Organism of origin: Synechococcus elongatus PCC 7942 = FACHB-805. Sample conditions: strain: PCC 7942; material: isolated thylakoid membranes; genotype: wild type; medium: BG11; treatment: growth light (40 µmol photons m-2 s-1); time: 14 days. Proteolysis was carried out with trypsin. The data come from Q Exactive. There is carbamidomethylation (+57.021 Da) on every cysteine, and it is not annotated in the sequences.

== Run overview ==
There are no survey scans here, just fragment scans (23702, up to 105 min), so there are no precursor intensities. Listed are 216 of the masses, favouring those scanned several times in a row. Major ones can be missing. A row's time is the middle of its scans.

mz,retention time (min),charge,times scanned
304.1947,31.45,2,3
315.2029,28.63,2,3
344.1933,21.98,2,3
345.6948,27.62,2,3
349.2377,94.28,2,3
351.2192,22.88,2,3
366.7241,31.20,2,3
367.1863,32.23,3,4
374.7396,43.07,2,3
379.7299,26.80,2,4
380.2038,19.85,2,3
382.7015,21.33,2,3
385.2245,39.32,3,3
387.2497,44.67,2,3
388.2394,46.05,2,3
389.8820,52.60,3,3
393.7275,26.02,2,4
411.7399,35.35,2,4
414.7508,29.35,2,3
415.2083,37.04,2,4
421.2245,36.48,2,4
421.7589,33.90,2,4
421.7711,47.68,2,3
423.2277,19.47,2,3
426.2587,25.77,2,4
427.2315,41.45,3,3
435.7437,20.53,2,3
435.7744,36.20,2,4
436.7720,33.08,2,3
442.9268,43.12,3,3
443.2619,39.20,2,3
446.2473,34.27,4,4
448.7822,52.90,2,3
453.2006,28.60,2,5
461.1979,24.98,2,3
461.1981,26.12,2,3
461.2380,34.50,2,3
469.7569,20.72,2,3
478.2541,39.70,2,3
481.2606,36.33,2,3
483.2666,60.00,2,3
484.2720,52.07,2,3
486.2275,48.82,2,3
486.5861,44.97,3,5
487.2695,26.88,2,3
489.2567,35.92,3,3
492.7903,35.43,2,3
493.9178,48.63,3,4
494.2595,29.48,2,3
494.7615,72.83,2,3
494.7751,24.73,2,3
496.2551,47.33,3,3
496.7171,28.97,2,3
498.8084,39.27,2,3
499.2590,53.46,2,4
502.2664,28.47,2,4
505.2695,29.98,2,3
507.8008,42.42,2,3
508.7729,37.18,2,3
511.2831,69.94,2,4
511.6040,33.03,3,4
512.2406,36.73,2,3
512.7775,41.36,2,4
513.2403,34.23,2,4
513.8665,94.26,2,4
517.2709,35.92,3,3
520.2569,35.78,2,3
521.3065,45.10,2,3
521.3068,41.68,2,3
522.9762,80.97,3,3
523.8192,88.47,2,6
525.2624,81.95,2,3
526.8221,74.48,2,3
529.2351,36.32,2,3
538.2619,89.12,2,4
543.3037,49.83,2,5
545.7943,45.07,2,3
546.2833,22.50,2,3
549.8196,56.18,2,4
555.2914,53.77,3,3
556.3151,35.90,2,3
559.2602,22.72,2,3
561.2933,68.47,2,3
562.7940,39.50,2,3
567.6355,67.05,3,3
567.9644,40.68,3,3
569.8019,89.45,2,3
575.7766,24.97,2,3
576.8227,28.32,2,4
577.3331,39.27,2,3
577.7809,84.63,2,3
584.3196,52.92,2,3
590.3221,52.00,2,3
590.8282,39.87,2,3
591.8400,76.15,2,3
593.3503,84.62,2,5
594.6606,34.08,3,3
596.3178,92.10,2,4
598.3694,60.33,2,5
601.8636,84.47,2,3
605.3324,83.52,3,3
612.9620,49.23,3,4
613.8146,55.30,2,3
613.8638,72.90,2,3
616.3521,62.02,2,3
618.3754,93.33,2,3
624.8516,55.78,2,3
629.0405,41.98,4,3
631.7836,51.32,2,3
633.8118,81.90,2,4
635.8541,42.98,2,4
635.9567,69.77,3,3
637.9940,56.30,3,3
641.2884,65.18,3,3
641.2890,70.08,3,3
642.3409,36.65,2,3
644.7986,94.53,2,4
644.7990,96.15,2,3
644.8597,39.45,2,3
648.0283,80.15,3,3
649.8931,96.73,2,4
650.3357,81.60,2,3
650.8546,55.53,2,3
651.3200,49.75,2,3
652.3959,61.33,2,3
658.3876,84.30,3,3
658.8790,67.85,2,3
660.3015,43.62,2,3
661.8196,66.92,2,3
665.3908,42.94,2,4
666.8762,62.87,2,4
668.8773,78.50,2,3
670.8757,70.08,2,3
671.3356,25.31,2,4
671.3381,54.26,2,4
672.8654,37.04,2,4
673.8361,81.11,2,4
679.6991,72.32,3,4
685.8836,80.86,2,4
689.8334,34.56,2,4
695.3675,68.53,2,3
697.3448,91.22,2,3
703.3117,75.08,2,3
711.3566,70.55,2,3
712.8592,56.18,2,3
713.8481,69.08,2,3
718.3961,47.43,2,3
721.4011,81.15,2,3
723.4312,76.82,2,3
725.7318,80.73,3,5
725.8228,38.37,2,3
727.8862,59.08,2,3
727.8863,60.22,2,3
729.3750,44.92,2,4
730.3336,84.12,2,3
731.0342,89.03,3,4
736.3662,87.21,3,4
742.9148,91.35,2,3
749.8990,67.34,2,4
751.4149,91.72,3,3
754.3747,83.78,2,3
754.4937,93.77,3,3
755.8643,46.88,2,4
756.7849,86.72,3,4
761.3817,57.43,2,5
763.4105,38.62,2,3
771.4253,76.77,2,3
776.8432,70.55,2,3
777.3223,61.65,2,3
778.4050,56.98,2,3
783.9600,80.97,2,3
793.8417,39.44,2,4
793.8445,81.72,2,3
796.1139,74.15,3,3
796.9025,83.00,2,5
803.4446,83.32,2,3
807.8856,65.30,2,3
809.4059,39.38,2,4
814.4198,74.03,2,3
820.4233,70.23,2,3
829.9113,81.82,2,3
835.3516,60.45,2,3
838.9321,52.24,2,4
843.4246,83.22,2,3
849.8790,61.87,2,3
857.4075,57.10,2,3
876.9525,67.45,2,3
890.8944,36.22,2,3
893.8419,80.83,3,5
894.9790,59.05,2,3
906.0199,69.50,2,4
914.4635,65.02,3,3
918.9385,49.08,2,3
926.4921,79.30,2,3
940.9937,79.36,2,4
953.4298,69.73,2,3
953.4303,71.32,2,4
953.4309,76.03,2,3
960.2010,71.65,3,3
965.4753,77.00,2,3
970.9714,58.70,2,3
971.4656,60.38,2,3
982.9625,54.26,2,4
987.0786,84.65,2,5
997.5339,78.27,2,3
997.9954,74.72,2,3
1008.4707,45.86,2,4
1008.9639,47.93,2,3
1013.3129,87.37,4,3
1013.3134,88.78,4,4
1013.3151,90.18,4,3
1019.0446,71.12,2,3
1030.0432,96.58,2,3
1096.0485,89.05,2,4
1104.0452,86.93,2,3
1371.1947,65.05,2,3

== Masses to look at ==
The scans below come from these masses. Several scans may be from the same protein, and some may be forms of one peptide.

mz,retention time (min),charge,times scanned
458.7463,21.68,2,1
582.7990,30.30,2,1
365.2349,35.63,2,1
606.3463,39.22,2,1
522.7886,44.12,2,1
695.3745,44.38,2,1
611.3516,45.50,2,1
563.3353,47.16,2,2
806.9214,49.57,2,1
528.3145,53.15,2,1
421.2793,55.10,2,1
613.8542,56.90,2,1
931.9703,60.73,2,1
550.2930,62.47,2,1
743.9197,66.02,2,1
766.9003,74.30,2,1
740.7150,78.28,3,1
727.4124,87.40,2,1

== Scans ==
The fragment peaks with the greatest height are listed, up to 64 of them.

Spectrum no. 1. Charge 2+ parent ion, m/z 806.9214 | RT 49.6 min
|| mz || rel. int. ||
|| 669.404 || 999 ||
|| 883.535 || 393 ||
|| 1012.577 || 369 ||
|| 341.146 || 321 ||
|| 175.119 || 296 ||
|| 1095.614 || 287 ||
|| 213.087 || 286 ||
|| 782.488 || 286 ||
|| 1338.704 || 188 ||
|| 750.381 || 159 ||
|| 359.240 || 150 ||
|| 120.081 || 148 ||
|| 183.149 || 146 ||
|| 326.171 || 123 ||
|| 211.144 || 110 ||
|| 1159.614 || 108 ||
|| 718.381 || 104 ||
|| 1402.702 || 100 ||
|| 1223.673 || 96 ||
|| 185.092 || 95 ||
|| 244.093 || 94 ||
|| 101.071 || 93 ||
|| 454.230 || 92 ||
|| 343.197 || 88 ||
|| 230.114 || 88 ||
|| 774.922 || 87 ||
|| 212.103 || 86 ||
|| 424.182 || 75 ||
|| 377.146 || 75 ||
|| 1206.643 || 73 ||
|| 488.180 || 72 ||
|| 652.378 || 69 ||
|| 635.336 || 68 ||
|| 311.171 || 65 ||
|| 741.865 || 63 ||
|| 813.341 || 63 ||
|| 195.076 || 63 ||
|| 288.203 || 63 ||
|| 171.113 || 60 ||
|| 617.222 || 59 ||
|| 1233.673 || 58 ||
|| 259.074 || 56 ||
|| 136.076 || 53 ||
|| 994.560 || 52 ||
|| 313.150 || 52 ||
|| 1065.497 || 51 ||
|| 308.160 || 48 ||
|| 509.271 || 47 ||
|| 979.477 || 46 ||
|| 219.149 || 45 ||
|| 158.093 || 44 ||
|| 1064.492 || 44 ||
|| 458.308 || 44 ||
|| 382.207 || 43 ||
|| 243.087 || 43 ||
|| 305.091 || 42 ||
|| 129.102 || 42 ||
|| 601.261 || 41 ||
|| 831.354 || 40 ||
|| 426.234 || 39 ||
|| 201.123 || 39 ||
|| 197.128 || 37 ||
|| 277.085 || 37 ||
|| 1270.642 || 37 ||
Possible identities:
1) LPDQM[+15.9949]ETLPNVALR (0.99)
Source protein: NADPH dehydrogenase subunit 4 (ndhD4, Q8VPU9)
Marked peaks: imm(Q) 101.071, y1-NH3 158.093, internal VA 171.113, y1 175.119, a2 183.149, internal PD-CO 185.092, b2 211.144, internal PN 212.103, internal PD 213.087, internal DQ 244.093, internal M[+15.9949]E-H2O 259.074, internal M[+15.9949]E 277.085, y2 288.203, b3-H2O 308.160, internal PNV 311.171, b3 326.171, internal PDQ 341.146, y3 359.240, internal PNVA 382.207, a4 426.234, b4 454.230, y4 458.308, internal PDQM[+15.9949] 488.180, b5 601.261, internal PDQM[+15.9949]E 617.222, y11-H2O++ 635.336, y6-NH3 652.378, y6 669.404, y13-CH4SO++ 718.381, y13-NH3++ 741.865, y13++ 750.381, parent-CH4SO++ 774.922, y7 782.488, b7-H2O 813.341, b7 831.354, y8 883.535, y9-H2O 994.560, y9 1012.577, y10-CH4SO 1095.614, y10 1159.614, y11-CH4SO 1223.673, y11-NH3 1270.642, y12-CH4SO 1338.704, y12 1402.702

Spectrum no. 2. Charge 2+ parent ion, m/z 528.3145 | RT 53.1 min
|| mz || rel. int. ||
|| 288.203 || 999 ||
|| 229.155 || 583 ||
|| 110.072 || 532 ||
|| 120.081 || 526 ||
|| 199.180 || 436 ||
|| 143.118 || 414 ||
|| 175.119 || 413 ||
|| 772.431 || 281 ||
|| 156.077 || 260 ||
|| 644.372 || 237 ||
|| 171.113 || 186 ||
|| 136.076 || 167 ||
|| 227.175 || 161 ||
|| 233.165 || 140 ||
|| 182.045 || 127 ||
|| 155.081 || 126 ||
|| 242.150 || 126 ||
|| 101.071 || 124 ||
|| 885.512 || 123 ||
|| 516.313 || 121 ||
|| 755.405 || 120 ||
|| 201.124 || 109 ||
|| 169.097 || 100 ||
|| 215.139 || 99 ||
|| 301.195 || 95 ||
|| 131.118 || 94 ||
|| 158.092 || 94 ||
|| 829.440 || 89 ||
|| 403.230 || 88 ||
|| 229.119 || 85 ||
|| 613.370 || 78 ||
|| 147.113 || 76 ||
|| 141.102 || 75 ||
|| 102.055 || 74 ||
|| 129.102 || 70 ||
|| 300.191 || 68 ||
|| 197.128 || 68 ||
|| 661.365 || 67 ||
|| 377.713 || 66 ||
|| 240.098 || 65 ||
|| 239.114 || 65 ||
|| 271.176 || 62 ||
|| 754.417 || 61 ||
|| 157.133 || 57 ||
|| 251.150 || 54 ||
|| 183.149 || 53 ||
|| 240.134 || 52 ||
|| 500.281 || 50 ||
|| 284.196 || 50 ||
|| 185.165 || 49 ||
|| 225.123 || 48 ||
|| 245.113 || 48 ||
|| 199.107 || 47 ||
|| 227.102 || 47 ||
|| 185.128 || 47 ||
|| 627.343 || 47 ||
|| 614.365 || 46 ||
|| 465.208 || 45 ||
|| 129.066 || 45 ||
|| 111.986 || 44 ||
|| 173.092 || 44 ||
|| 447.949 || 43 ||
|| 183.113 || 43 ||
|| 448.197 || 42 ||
Possible identities:
1) LGLQLQDLR (0.70)
2) something unlisted (0.30)
Marked peaks: imm(Q) 101.071, a2 143.118, y1-NH3 158.092, b2 171.113, y1 175.119, y2-NH3 271.176, b3 284.196, y2 288.203, y6-H2O++ 377.713, y3 403.230, y5-NH3 627.343, y5 644.372, y6-H2O 754.417, y6-NH3 755.405, y6 772.431, y7 885.512

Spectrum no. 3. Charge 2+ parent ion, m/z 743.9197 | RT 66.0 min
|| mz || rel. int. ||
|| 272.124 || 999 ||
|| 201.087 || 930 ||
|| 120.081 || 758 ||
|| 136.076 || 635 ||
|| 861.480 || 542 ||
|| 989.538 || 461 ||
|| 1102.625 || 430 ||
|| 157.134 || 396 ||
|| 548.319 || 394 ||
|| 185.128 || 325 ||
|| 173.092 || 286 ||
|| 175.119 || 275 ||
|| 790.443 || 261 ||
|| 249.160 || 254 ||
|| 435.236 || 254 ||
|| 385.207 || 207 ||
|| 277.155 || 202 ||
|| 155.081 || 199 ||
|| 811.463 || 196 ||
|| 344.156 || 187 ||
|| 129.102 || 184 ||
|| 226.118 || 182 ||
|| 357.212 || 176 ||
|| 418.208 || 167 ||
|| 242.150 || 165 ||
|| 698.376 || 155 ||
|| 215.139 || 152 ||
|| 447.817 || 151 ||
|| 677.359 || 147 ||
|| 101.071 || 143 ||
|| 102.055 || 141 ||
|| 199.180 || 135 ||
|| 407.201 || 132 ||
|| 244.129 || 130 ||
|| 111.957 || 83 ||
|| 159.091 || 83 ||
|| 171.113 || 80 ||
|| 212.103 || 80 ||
Possible identities: not identified

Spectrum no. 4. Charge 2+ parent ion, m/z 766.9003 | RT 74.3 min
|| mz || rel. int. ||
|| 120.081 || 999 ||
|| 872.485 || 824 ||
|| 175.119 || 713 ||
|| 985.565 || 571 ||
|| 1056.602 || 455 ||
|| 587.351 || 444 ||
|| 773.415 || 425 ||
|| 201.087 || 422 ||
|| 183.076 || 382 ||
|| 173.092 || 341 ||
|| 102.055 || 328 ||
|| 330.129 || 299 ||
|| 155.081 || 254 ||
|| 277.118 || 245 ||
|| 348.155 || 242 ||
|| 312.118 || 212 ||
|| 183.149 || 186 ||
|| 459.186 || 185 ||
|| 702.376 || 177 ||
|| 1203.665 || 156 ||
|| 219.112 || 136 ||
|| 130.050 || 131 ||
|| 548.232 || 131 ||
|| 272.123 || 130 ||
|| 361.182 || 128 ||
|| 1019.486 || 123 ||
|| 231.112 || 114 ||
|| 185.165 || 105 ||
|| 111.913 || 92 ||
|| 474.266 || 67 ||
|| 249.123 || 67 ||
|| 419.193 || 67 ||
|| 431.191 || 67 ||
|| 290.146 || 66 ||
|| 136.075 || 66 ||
Possible identities:
1) EAEFAIVADIIADR (0.99)
Source protein: Serine hydroxymethyltransferase (glyA, Q31RK5)
Marked peaks: a1 102.055, imm(F) 120.081, a2 173.092, y1 175.119, b2-H2O 183.076, b2 201.087, internal FA 219.112, internal EF-CO 249.123, internal EF 277.118, y2 290.146, b3-H2O 312.118, b3 330.129, internal AEF 348.155, y3 361.182, internal AEFA 419.193, b4-H2O 459.186, y4 474.266, b5 548.232, y5 587.351, y6 702.376, y7 773.415, y8 872.485, y9 985.565, y10 1056.602, y11 1203.665

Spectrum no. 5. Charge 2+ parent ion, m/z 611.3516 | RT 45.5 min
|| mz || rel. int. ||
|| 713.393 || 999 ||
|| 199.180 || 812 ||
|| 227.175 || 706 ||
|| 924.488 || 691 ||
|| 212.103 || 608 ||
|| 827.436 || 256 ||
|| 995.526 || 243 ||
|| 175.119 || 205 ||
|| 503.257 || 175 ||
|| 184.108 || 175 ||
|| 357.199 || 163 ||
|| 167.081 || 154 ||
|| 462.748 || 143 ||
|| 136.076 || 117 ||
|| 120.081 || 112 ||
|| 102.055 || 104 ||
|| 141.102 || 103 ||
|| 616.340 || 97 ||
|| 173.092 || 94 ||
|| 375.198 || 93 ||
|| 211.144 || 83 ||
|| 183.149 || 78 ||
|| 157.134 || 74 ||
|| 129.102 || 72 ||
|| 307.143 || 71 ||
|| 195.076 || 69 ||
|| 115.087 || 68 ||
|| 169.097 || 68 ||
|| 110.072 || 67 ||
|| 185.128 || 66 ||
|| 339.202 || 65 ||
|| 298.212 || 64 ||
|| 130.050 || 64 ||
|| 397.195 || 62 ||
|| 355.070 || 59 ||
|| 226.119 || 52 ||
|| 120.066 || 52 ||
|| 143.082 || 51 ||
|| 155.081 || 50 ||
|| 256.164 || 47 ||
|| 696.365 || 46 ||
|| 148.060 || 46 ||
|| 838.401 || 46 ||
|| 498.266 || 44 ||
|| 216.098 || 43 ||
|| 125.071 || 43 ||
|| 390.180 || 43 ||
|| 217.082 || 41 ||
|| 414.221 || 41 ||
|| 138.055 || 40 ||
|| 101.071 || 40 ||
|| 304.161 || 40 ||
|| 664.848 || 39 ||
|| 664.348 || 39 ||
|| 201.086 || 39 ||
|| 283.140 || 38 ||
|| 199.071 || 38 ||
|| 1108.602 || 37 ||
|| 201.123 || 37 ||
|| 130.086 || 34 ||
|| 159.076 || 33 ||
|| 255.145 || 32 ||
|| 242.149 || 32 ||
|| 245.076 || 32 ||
Possible identities:
1) LLAPNPLQAER (0.99)
Source protein: LPS export ABC transporter periplasmic protein LptC (Synpcc7942_1144, Q31P45)
Marked peaks: imm(Q) 101.071, imm(E) 102.055, internal AP-CO 141.102, internal LA-CO 157.134, internal AP 169.097, internal AE-CO 173.092, y1 175.119, internal PL-CO 183.149, internal PN-CO 184.108, internal LA 185.128, a2 199.180, internal AE 201.086, internal PL 211.144, internal PN 212.103, b2 227.175, internal LQ 242.149, internal APN 283.140, b3 298.212, y2 304.161, internal PLQ 339.202, y6++ 357.199, y3 375.198, y7++ 414.221, y8++ 462.748, y9++ 498.266, y4 503.257, y5 616.340, y6-NH3 696.365, y6 713.393, y7 827.436, y8 924.488, y9 995.526, y10 1108.602

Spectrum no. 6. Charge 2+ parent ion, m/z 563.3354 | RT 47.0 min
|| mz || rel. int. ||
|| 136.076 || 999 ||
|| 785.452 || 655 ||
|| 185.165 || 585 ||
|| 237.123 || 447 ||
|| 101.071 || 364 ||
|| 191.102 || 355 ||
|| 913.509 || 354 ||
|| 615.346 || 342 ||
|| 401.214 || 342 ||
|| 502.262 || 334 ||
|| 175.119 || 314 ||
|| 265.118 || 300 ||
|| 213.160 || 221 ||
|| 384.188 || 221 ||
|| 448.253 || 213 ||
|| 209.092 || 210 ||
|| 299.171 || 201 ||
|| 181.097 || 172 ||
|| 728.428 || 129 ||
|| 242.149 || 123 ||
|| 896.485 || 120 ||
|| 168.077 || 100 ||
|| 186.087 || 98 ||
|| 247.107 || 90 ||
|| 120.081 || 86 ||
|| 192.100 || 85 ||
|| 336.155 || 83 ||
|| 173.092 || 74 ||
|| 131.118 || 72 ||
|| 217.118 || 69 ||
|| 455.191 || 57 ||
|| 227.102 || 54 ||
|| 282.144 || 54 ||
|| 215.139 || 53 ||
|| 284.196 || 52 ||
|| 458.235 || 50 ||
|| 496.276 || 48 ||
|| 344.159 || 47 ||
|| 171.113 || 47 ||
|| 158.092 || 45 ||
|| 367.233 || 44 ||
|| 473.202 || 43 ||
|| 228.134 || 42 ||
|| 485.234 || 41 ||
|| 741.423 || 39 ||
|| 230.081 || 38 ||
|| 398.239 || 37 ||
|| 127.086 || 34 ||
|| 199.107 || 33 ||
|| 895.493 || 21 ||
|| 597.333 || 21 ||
Possible identities:
1) VLQGLLTPER (0.99)
Source protein: NADPH dehydrogenase subunit 4 (ndhD4, Q8VPU9)
Marked peaks: imm(Q) 101.071, y1-NH3 158.092, internal GL 171.113, y1 175.119, internal TP-H2O 181.097, a2 185.165, internal QG 186.087, internal TP 199.107, internal PE-H2O 209.092, b2 213.160, internal LT 215.139, internal PE 227.102, internal LQ 242.149, internal GLL 284.196, y5-H2O++ 299.171, y3-NH3 384.188, b4 398.239, y3 401.214, y8-H2O++ 448.253, y4-NH3 485.234, y4 502.262, y5-H2O 597.333, y5 615.346, y6 728.428, y7 785.452, y8-H2O 895.493, y8-NH3 896.485, y8 913.509

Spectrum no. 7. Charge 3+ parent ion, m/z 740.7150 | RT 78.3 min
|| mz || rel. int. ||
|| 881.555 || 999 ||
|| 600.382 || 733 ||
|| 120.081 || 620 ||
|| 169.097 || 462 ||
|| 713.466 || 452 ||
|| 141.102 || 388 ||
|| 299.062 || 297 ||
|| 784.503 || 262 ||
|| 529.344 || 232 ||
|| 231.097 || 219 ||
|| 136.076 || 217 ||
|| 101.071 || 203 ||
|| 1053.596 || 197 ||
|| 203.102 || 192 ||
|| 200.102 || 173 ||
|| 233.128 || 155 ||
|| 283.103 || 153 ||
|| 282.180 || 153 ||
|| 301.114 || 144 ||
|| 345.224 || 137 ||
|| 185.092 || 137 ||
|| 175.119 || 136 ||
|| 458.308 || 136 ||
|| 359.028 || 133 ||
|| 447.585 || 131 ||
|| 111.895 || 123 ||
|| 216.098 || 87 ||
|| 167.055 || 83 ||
Possible identities:
1) TETNFDFLAQGDPAIAAIIGR (0.99)
Source protein: Serine hydroxymethyltransferase (glyA, Q31RK5)
Marked peaks: imm(Q) 101.071, imm(F) 120.081, internal PA-CO 141.102, internal PA 169.097, y1 175.119, internal AQ 200.102, a2 203.102, internal TN 216.098, b2 231.097, internal PAI 282.180, internal QGD 301.114, y3 345.224, y4 458.308, y5 529.344, y6 600.382, y7 713.466, y8 784.503, y9 881.555, y11 1053.596

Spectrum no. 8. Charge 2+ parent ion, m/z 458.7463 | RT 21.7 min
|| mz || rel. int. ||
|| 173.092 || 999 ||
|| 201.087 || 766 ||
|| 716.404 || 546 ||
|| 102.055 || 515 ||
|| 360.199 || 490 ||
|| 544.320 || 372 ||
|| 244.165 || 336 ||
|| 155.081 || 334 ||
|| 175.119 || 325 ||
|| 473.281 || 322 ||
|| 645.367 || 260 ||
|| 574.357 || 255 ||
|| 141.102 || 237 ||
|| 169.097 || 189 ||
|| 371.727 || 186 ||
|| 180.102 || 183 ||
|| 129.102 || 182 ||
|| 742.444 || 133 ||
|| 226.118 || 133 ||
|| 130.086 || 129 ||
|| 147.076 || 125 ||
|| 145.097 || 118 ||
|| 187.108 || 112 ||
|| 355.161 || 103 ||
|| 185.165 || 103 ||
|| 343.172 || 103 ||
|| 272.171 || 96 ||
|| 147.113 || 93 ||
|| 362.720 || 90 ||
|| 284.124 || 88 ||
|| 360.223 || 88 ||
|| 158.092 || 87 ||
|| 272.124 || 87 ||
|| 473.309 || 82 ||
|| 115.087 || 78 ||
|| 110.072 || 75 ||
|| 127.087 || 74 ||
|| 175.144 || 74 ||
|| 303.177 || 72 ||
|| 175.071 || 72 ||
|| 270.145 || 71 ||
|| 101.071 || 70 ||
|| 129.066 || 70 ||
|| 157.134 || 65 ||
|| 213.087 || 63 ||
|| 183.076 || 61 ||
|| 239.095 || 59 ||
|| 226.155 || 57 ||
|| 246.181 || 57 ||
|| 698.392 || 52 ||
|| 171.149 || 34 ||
Possible identities:
1) AEATAIGGAR (0.99)
Source protein: LPS export ABC transporter periplasmic protein LptC (Synpcc7942_1144, Q31P45)
Marked peaks: internal GA-CO 101.071, imm(E) 102.055, internal GA 129.066, y1-NH3 158.092, a2 173.092, y1 175.119, b2-H2O 183.076, b2 201.087, b3 272.124, y3 303.177, y4-NH3 343.172, b4-H2O 355.161, y4 360.199, y5 473.281, y6 544.320, y7 645.367, y8-H2O 698.392, y8 716.404

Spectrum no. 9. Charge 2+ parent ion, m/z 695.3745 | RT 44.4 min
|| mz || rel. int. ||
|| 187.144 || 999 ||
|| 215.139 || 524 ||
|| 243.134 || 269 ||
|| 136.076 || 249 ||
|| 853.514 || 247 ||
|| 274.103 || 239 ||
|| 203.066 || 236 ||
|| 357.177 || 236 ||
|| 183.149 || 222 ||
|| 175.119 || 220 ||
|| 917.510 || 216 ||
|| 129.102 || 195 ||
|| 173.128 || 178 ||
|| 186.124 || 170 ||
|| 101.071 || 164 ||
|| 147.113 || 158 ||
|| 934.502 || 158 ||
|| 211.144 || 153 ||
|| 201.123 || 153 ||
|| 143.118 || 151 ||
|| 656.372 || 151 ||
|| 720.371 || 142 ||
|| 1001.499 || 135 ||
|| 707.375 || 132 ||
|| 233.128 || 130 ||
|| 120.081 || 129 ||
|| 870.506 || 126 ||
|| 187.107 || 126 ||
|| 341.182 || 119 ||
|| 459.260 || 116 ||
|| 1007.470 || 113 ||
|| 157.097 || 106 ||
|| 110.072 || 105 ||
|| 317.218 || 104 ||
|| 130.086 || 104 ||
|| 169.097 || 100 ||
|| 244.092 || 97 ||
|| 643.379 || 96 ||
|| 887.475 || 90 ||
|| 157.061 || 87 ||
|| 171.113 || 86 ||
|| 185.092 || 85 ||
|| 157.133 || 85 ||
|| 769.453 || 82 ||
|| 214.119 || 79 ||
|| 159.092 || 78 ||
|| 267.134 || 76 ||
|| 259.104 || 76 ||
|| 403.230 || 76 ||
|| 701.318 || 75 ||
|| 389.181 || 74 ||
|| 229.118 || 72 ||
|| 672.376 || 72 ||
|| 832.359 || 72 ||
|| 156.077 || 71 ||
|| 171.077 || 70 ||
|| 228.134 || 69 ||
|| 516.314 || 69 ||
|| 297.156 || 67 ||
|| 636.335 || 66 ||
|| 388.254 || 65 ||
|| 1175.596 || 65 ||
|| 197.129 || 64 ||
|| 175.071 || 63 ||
Possible identities: not identified

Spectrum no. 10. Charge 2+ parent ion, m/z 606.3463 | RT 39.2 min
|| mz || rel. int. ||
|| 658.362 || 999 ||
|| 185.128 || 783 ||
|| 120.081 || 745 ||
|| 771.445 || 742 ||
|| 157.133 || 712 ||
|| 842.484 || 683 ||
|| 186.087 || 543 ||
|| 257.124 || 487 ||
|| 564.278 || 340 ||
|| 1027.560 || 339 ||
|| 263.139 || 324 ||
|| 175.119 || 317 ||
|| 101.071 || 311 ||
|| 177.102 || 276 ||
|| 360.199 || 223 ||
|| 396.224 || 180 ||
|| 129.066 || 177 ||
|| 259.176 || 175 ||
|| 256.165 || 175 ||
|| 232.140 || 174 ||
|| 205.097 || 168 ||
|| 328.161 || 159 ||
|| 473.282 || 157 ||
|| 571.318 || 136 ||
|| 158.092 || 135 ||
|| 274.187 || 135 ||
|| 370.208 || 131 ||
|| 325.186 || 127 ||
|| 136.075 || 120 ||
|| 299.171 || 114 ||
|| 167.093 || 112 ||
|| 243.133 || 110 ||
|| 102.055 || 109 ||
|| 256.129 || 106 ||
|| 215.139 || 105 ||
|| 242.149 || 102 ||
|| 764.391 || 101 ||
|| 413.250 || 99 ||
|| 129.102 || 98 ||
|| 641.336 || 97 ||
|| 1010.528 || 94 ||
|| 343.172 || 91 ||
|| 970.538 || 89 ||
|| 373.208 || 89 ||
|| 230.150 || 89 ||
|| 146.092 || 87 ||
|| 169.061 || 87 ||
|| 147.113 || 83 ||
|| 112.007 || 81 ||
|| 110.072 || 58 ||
Possible identities:
1) LAGQALGQLQGR (0.99)
Source protein: ATPase (Synpcc7942_1305, Q31NN4)
Marked peaks: imm(Q) 101.071, internal AG 129.066, a2 157.133, y1-NH3 158.092, y1 175.119, b2 185.128, internal GQ 186.087, y2 232.140, b3 242.149, internal AGQ 257.124, internal LGQ 299.171, internal AGQA 328.161, y3-NH3 343.172, y3 360.199, b4 370.208, y4 473.282, y6-NH3 641.336, y6 658.362, y7 771.445, y8 842.484, y9 970.538, y10-NH3 1010.528, y10 1027.560

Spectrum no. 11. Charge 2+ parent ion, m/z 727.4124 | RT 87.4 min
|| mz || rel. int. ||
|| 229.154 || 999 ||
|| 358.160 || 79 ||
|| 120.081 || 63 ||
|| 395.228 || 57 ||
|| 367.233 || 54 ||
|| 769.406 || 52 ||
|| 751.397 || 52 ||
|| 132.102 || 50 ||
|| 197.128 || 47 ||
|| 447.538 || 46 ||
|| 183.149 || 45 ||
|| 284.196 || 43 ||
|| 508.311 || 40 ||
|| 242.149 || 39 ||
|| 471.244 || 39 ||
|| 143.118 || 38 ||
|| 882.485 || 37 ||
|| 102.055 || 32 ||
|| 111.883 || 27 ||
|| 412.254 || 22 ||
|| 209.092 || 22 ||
Possible identities: unidentified

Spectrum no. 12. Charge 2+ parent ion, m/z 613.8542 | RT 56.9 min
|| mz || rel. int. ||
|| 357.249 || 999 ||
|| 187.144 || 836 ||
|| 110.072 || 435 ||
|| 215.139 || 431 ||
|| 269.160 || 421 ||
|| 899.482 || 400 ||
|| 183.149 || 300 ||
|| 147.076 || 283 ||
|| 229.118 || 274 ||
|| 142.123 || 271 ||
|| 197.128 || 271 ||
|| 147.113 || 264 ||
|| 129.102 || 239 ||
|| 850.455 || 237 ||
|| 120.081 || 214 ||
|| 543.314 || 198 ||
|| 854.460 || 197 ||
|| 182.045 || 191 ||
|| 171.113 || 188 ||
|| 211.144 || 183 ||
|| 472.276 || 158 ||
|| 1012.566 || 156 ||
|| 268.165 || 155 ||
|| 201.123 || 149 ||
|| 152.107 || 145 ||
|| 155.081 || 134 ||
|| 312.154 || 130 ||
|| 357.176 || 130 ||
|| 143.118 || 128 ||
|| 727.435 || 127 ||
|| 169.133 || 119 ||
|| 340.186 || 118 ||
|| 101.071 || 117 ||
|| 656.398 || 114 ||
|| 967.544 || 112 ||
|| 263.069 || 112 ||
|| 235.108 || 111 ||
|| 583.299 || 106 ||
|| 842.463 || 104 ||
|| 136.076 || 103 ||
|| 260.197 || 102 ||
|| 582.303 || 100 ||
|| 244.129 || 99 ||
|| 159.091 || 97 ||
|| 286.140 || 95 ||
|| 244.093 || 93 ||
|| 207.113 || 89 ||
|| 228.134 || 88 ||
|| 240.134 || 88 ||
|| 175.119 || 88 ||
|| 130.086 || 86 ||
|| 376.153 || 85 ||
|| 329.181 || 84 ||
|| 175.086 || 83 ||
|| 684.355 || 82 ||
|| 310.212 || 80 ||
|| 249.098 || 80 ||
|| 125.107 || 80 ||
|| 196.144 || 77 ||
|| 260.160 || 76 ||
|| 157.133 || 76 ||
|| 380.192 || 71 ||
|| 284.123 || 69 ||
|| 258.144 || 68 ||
Possible identities:
1) LTIGDAIADPLK (0.99)
Source protein: ATPase (Synpcc7942_1305, Q31NN4)
Marked peaks: y1-H2O 129.102, y1-NH3 130.086, y1 147.113, a2 187.144, b2-H2O 197.128, b2 215.139, internal GDA 244.093, y2 260.197, internal ADP 284.123, internal IGD 286.140, b3-H2O 310.212, internal IGDA 357.176, y3 357.249, y4 472.276, y5 543.314, y6 656.398, y7 727.435, y8 842.463, y9 899.482, y10 1012.566

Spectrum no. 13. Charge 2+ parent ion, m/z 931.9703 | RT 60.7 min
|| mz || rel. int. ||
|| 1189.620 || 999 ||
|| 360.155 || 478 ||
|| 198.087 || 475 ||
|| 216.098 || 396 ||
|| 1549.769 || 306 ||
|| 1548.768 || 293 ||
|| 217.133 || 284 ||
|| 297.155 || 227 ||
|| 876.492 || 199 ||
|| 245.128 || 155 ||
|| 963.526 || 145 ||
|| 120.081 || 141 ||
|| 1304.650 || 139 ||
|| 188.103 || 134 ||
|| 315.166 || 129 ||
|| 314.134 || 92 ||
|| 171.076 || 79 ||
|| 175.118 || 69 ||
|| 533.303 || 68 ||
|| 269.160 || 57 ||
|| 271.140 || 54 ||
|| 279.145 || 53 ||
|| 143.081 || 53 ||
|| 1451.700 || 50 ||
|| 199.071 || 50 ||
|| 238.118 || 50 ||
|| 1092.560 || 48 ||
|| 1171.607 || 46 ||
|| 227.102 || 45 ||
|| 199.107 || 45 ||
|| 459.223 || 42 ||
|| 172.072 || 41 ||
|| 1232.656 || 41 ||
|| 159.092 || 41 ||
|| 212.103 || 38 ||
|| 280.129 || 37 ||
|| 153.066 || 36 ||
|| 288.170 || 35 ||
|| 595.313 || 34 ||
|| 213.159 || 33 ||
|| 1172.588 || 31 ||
Possible identities:
1) NTVPFDPESPFVTSGIR (0.99)
Source protein: Serine hydroxymethyltransferase (glyA, Q31RK5)
Marked peaks: imm(F) 120.081, y1 175.118, a2 188.103, b2-H2O 198.087, b2-NH3 199.071, internal PE-CO 199.107, b2 216.098, internal PF-CO 217.133, internal PE 227.102, internal PF 245.128, b3-H2O 297.155, internal PES 314.134, b3 315.166, internal PFD 360.155, internal VPFD 459.223, y5 533.303, y11++ 595.313, y8 876.492, y9 963.526, y10 1092.560, y11-H2O 1171.607, y11-NH3 1172.588, y11 1189.620, y12 1304.650, y14 1548.768, y14 13C 1549.769

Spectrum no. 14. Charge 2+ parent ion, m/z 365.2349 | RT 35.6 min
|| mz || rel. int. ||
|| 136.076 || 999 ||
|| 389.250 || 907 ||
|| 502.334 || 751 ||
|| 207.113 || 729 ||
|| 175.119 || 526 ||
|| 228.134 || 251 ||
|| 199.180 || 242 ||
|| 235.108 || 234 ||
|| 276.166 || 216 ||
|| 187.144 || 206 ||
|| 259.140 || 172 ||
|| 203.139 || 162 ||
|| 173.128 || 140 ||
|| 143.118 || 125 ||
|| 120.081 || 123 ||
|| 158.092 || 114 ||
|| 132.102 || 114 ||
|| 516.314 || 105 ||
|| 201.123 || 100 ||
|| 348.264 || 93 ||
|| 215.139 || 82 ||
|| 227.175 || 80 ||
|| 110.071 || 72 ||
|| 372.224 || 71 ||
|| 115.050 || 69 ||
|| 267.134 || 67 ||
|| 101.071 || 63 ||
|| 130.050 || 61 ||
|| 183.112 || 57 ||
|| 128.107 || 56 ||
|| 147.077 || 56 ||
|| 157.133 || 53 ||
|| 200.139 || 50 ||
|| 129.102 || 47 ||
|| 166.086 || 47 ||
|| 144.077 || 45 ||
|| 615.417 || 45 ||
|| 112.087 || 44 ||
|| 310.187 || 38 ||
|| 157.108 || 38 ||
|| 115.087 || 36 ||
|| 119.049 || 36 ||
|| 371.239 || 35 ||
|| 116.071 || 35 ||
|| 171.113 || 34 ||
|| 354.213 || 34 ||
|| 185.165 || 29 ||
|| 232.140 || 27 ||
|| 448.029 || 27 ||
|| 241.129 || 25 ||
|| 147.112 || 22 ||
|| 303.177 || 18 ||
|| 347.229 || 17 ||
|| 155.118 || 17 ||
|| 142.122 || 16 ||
Possible identities:
1) GGLILTR (0.98)
Source protein: Serine hydroxymethyltransferase (glyA, Q31RK5)
Marked peaks: imm(R-NH3) 112.087, b2 115.050, internal GL-CO 143.118, y1-H2O 157.108, y1-NH3 158.092, internal GL 171.113, y1 175.119, internal LT-CO 187.144, internal LI-CO 199.180, a3 200.139, internal LT 215.139, internal LI 227.175, b3 228.134, y2-NH3 259.140, y2 276.166, y3-H2O 371.239, y3-NH3 372.224, y3 389.250, y4 502.334, y5 615.417

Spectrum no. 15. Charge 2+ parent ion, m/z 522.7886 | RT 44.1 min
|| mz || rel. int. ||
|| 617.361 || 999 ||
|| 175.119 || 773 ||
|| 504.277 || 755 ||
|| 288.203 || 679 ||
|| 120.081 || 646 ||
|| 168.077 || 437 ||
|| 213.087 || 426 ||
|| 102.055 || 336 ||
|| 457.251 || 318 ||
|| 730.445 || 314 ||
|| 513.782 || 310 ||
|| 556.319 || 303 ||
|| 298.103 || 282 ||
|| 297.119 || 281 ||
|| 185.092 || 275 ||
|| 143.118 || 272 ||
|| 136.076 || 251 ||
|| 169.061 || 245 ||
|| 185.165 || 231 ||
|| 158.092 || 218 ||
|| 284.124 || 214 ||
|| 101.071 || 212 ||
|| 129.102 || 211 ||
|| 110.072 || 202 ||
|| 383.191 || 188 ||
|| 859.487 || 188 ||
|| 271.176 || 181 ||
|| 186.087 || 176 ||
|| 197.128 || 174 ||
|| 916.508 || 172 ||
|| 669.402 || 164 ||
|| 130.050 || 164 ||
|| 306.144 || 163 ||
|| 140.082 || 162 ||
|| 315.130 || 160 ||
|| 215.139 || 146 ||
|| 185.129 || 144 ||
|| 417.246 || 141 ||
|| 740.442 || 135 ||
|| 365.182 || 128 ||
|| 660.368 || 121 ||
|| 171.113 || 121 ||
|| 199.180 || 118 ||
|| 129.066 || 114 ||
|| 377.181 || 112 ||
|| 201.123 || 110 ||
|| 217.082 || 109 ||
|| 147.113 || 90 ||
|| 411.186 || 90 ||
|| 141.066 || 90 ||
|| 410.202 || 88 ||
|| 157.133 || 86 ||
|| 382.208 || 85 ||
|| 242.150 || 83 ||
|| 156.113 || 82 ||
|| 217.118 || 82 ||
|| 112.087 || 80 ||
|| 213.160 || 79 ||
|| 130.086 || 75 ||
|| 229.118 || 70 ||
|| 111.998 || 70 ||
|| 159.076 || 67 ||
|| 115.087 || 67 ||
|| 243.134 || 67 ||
Possible identities:
1) QGEILSELR (0.99)
Source protein: LPS export ABC transporter periplasmic protein LptC (Synpcc7942_1144, Q31P45)
Marked peaks: a1 101.071, imm(E) 102.055, imm(R-NH3) 112.087, a2 158.092, b2-H2O 168.077, b2-NH3 169.061, y1 175.119, b2 186.087, internal LS 201.123, internal EI-CO 215.139, internal SE 217.082, internal EI 243.134, y2-NH3 271.176, y2 288.203, b3-H2O 297.119, b3-NH3 298.103, b3 315.130, b4-H2O 410.202, b4-NH3 411.186, y3 417.246, y4 504.277, parent-H2O++ 513.782, y5 617.361, y6 730.445, y7 859.487, y8 916.508

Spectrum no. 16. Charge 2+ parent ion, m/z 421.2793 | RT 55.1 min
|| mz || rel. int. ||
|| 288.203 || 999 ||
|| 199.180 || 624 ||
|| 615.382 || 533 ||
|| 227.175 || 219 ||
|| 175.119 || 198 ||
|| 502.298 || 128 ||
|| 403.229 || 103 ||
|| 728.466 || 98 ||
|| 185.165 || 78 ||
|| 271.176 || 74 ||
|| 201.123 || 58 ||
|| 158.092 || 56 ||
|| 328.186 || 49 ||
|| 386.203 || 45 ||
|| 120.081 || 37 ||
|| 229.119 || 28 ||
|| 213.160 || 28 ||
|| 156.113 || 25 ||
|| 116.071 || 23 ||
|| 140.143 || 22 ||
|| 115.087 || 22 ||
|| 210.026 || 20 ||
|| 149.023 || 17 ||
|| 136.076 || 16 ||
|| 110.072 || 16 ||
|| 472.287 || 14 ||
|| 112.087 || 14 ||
Possible identities:
1) LLLVDLR (0.99)
Source protein: Serine hydroxymethyltransferase (glyA, Q31RK5)
Marked peaks: imm(R-NH3) 112.087, y1-NH3 158.092, y1 175.119, internal LV-CO 185.165, a2 199.180, internal DL-CO 201.123, internal LV 213.160, b2 227.175, internal DL 229.119, y2-NH3 271.176, y2 288.203, internal LVD 328.186, y3-NH3 386.203, y3 403.229, y4 502.298, y5 615.382, y6 728.466

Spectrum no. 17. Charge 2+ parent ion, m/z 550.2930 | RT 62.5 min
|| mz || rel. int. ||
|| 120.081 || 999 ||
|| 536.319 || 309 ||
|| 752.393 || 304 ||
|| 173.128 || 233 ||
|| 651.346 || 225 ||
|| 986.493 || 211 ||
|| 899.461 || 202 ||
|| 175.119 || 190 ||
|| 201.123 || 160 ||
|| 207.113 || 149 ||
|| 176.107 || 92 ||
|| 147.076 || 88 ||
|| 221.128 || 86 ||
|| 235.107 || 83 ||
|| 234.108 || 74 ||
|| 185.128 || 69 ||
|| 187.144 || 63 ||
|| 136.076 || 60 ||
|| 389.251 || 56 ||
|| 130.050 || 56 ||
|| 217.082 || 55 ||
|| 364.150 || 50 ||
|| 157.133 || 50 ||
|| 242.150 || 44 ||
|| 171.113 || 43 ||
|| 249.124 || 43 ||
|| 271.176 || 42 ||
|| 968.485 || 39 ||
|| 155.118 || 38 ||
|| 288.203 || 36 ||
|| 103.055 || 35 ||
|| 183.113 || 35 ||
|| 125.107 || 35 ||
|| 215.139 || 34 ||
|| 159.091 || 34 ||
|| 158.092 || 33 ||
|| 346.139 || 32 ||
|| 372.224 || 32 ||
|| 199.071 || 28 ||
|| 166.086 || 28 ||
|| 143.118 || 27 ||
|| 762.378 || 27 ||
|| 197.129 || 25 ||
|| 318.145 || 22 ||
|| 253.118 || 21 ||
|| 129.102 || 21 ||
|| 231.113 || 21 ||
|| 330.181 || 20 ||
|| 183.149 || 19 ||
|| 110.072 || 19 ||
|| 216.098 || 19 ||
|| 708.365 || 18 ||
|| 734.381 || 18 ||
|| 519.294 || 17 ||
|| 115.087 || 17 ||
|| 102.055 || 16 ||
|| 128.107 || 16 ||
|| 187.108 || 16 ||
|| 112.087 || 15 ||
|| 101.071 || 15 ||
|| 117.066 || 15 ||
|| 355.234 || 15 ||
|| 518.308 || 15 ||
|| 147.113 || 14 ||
Possible identities:
1) LSFTDFTLR (0.99)
Source protein: LPS export ABC transporter periplasmic protein LptC (Synpcc7942_1144, Q31P45)
Marked peaks: imm(R-NH3) 112.087, imm(F) 120.081, y1-NH3 158.092, a2 173.128, y1 175.119, b2-H2O 183.113, internal TL-CO 187.144, internal TL-H2O 197.129, internal TD-H2O 199.071, b2 201.123, internal SF-CO 207.113, internal TL 215.139, internal TD 217.082, internal FT-CO 221.128, internal FT-H2O 231.113, internal SF 235.107, internal FT 249.124, y2-NH3 271.176, y2 288.203, b3-H2O 330.181, internal FTD-H2O 346.139, internal FTD 364.150, y3-NH3 372.224, y3 389.251, y4-H2O 518.308, y4-NH3 519.294, y4 536.319, y5 651.346, y6-H2O 734.381, y6 752.393, y7 899.461, y8-H2O 968.485, y8 986.493

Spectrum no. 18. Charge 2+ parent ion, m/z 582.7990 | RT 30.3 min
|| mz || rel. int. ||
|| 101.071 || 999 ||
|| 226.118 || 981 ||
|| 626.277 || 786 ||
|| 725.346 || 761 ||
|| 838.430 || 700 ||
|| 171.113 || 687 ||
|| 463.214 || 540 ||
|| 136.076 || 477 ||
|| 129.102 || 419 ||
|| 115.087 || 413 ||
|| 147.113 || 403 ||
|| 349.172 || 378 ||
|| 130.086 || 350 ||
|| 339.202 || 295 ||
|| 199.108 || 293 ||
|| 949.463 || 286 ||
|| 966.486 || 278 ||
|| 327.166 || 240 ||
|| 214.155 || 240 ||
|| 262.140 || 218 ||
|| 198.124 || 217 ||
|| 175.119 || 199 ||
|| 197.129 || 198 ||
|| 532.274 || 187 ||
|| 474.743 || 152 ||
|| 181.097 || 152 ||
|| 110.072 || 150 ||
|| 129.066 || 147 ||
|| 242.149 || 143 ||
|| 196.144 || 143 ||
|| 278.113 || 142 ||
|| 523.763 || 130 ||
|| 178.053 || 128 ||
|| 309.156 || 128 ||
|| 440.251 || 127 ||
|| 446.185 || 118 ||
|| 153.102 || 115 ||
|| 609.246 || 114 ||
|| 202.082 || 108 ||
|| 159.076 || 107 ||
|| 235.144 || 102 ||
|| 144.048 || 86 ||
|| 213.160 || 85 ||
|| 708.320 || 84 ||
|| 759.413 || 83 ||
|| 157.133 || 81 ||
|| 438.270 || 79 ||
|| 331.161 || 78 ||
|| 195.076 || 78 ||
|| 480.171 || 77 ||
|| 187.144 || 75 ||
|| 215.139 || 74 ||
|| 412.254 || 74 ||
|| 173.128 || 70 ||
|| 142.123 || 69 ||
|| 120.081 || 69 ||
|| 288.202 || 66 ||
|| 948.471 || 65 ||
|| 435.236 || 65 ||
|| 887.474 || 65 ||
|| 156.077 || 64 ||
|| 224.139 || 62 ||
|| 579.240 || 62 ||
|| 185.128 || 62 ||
Possible identities:
1) TPQIVYNSDK (0.99)
Source protein: LPS export ABC transporter periplasmic protein LptC (Synpcc7942_1144, Q31P45)
Marked peaks: imm(Q) 101.071, y1-H2O 129.102, y1-NH3 130.086, imm(Y) 136.076, y1 147.113, a2 171.113, b2-H2O 181.097, internal PQ-CO 198.124, b2 199.108, internal NS 202.082, internal IV 213.160, internal QI-CO 214.155, internal PQ 226.118, internal QI 242.149, y2 262.140, internal YN 278.113, b3-H2O 309.156, b3 327.166, y3-H2O 331.161, internal PQI 339.202, y3 349.172, a4 412.254, internal PQIV 438.270, b4 440.251, y4-NH3 446.185, y4 463.214, y8-H2O++ 474.743, internal YNSD 480.171, y9-NH3++ 523.763, y9++ 532.274, y5-NH3 609.246, y5 626.277, y6-NH3 708.320, y6 725.346, y7 838.430, y8-H2O 948.471, y8-NH3 949.463, y8 966.486

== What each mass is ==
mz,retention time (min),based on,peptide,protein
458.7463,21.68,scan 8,AEATAIGGAR,LPS export ABC transporter periplasmic protein LptC (Q31P45)
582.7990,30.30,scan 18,TPQIVYNSDK,LPS export ABC transporter periplasmic protein LptC (Q31P45)
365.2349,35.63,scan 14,GGLILTR,glyA
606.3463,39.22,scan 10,LAGQALGQLQGR,ATPase (Q31NN4)
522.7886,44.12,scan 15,QGEILSELR,LPS export ABC transporter periplasmic protein LptC (Q31P45)
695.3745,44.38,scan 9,unknown,-
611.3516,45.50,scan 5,LLAPNPLQAER,LPS export ABC transporter periplasmic protein LptC (Q31P45)
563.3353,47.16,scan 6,VLQGLLTPER,ndhD4
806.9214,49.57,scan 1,LPDQM[+15.9949]ETLPNVALR,ndhD4
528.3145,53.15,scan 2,LGLQLQDLR (uncertain),-
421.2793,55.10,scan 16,LLLVDLR,glyA
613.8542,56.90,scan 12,LTIGDAIADPLK,ATPase (Q31NN4)
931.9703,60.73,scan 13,NTVPFDPESPFVTSGIR,glyA
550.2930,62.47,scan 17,LSFTDFTLR,LPS export ABC transporter periplasmic protein LptC (Q31P45)
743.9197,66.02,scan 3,unknown,-
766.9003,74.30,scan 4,EAEFAIVADIIADR,glyA
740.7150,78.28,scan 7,TETNFDFLAQGDPAIAAIIGR,glyA
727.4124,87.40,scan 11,unknown,-

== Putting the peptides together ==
- Scans 1 and 6: 2 peptides of NADPH dehydrogenase subunit 4 (ndhD4, Q8VPU9). These scans cover residues 357-366 and 435-448 of its 496 residues.
- Scans 4, 7, 13, 14 and 16: 5 peptides of Serine hydroxymethyltransferase (glyA, Q31RK5). These scans cover residues 2-22, 238-244, 318-324, 347-363 and 376-389 of its 427 residues.
- Scans 5, 8, 15, 17 and 18: 5 peptides of LPS export ABC transporter periplasmic protein LptC (Synpcc7942_1144, Q31P45). These scans cover residues 38-46, 60-69, 180-188, 201-211 and 326-335 of its 343 residues.
- Scans 10 and 12: 2 peptides of ATPase (Synpcc7942_1305, Q31NN4). These scans cover residues 67-78 and 378-389 of its 536 residues.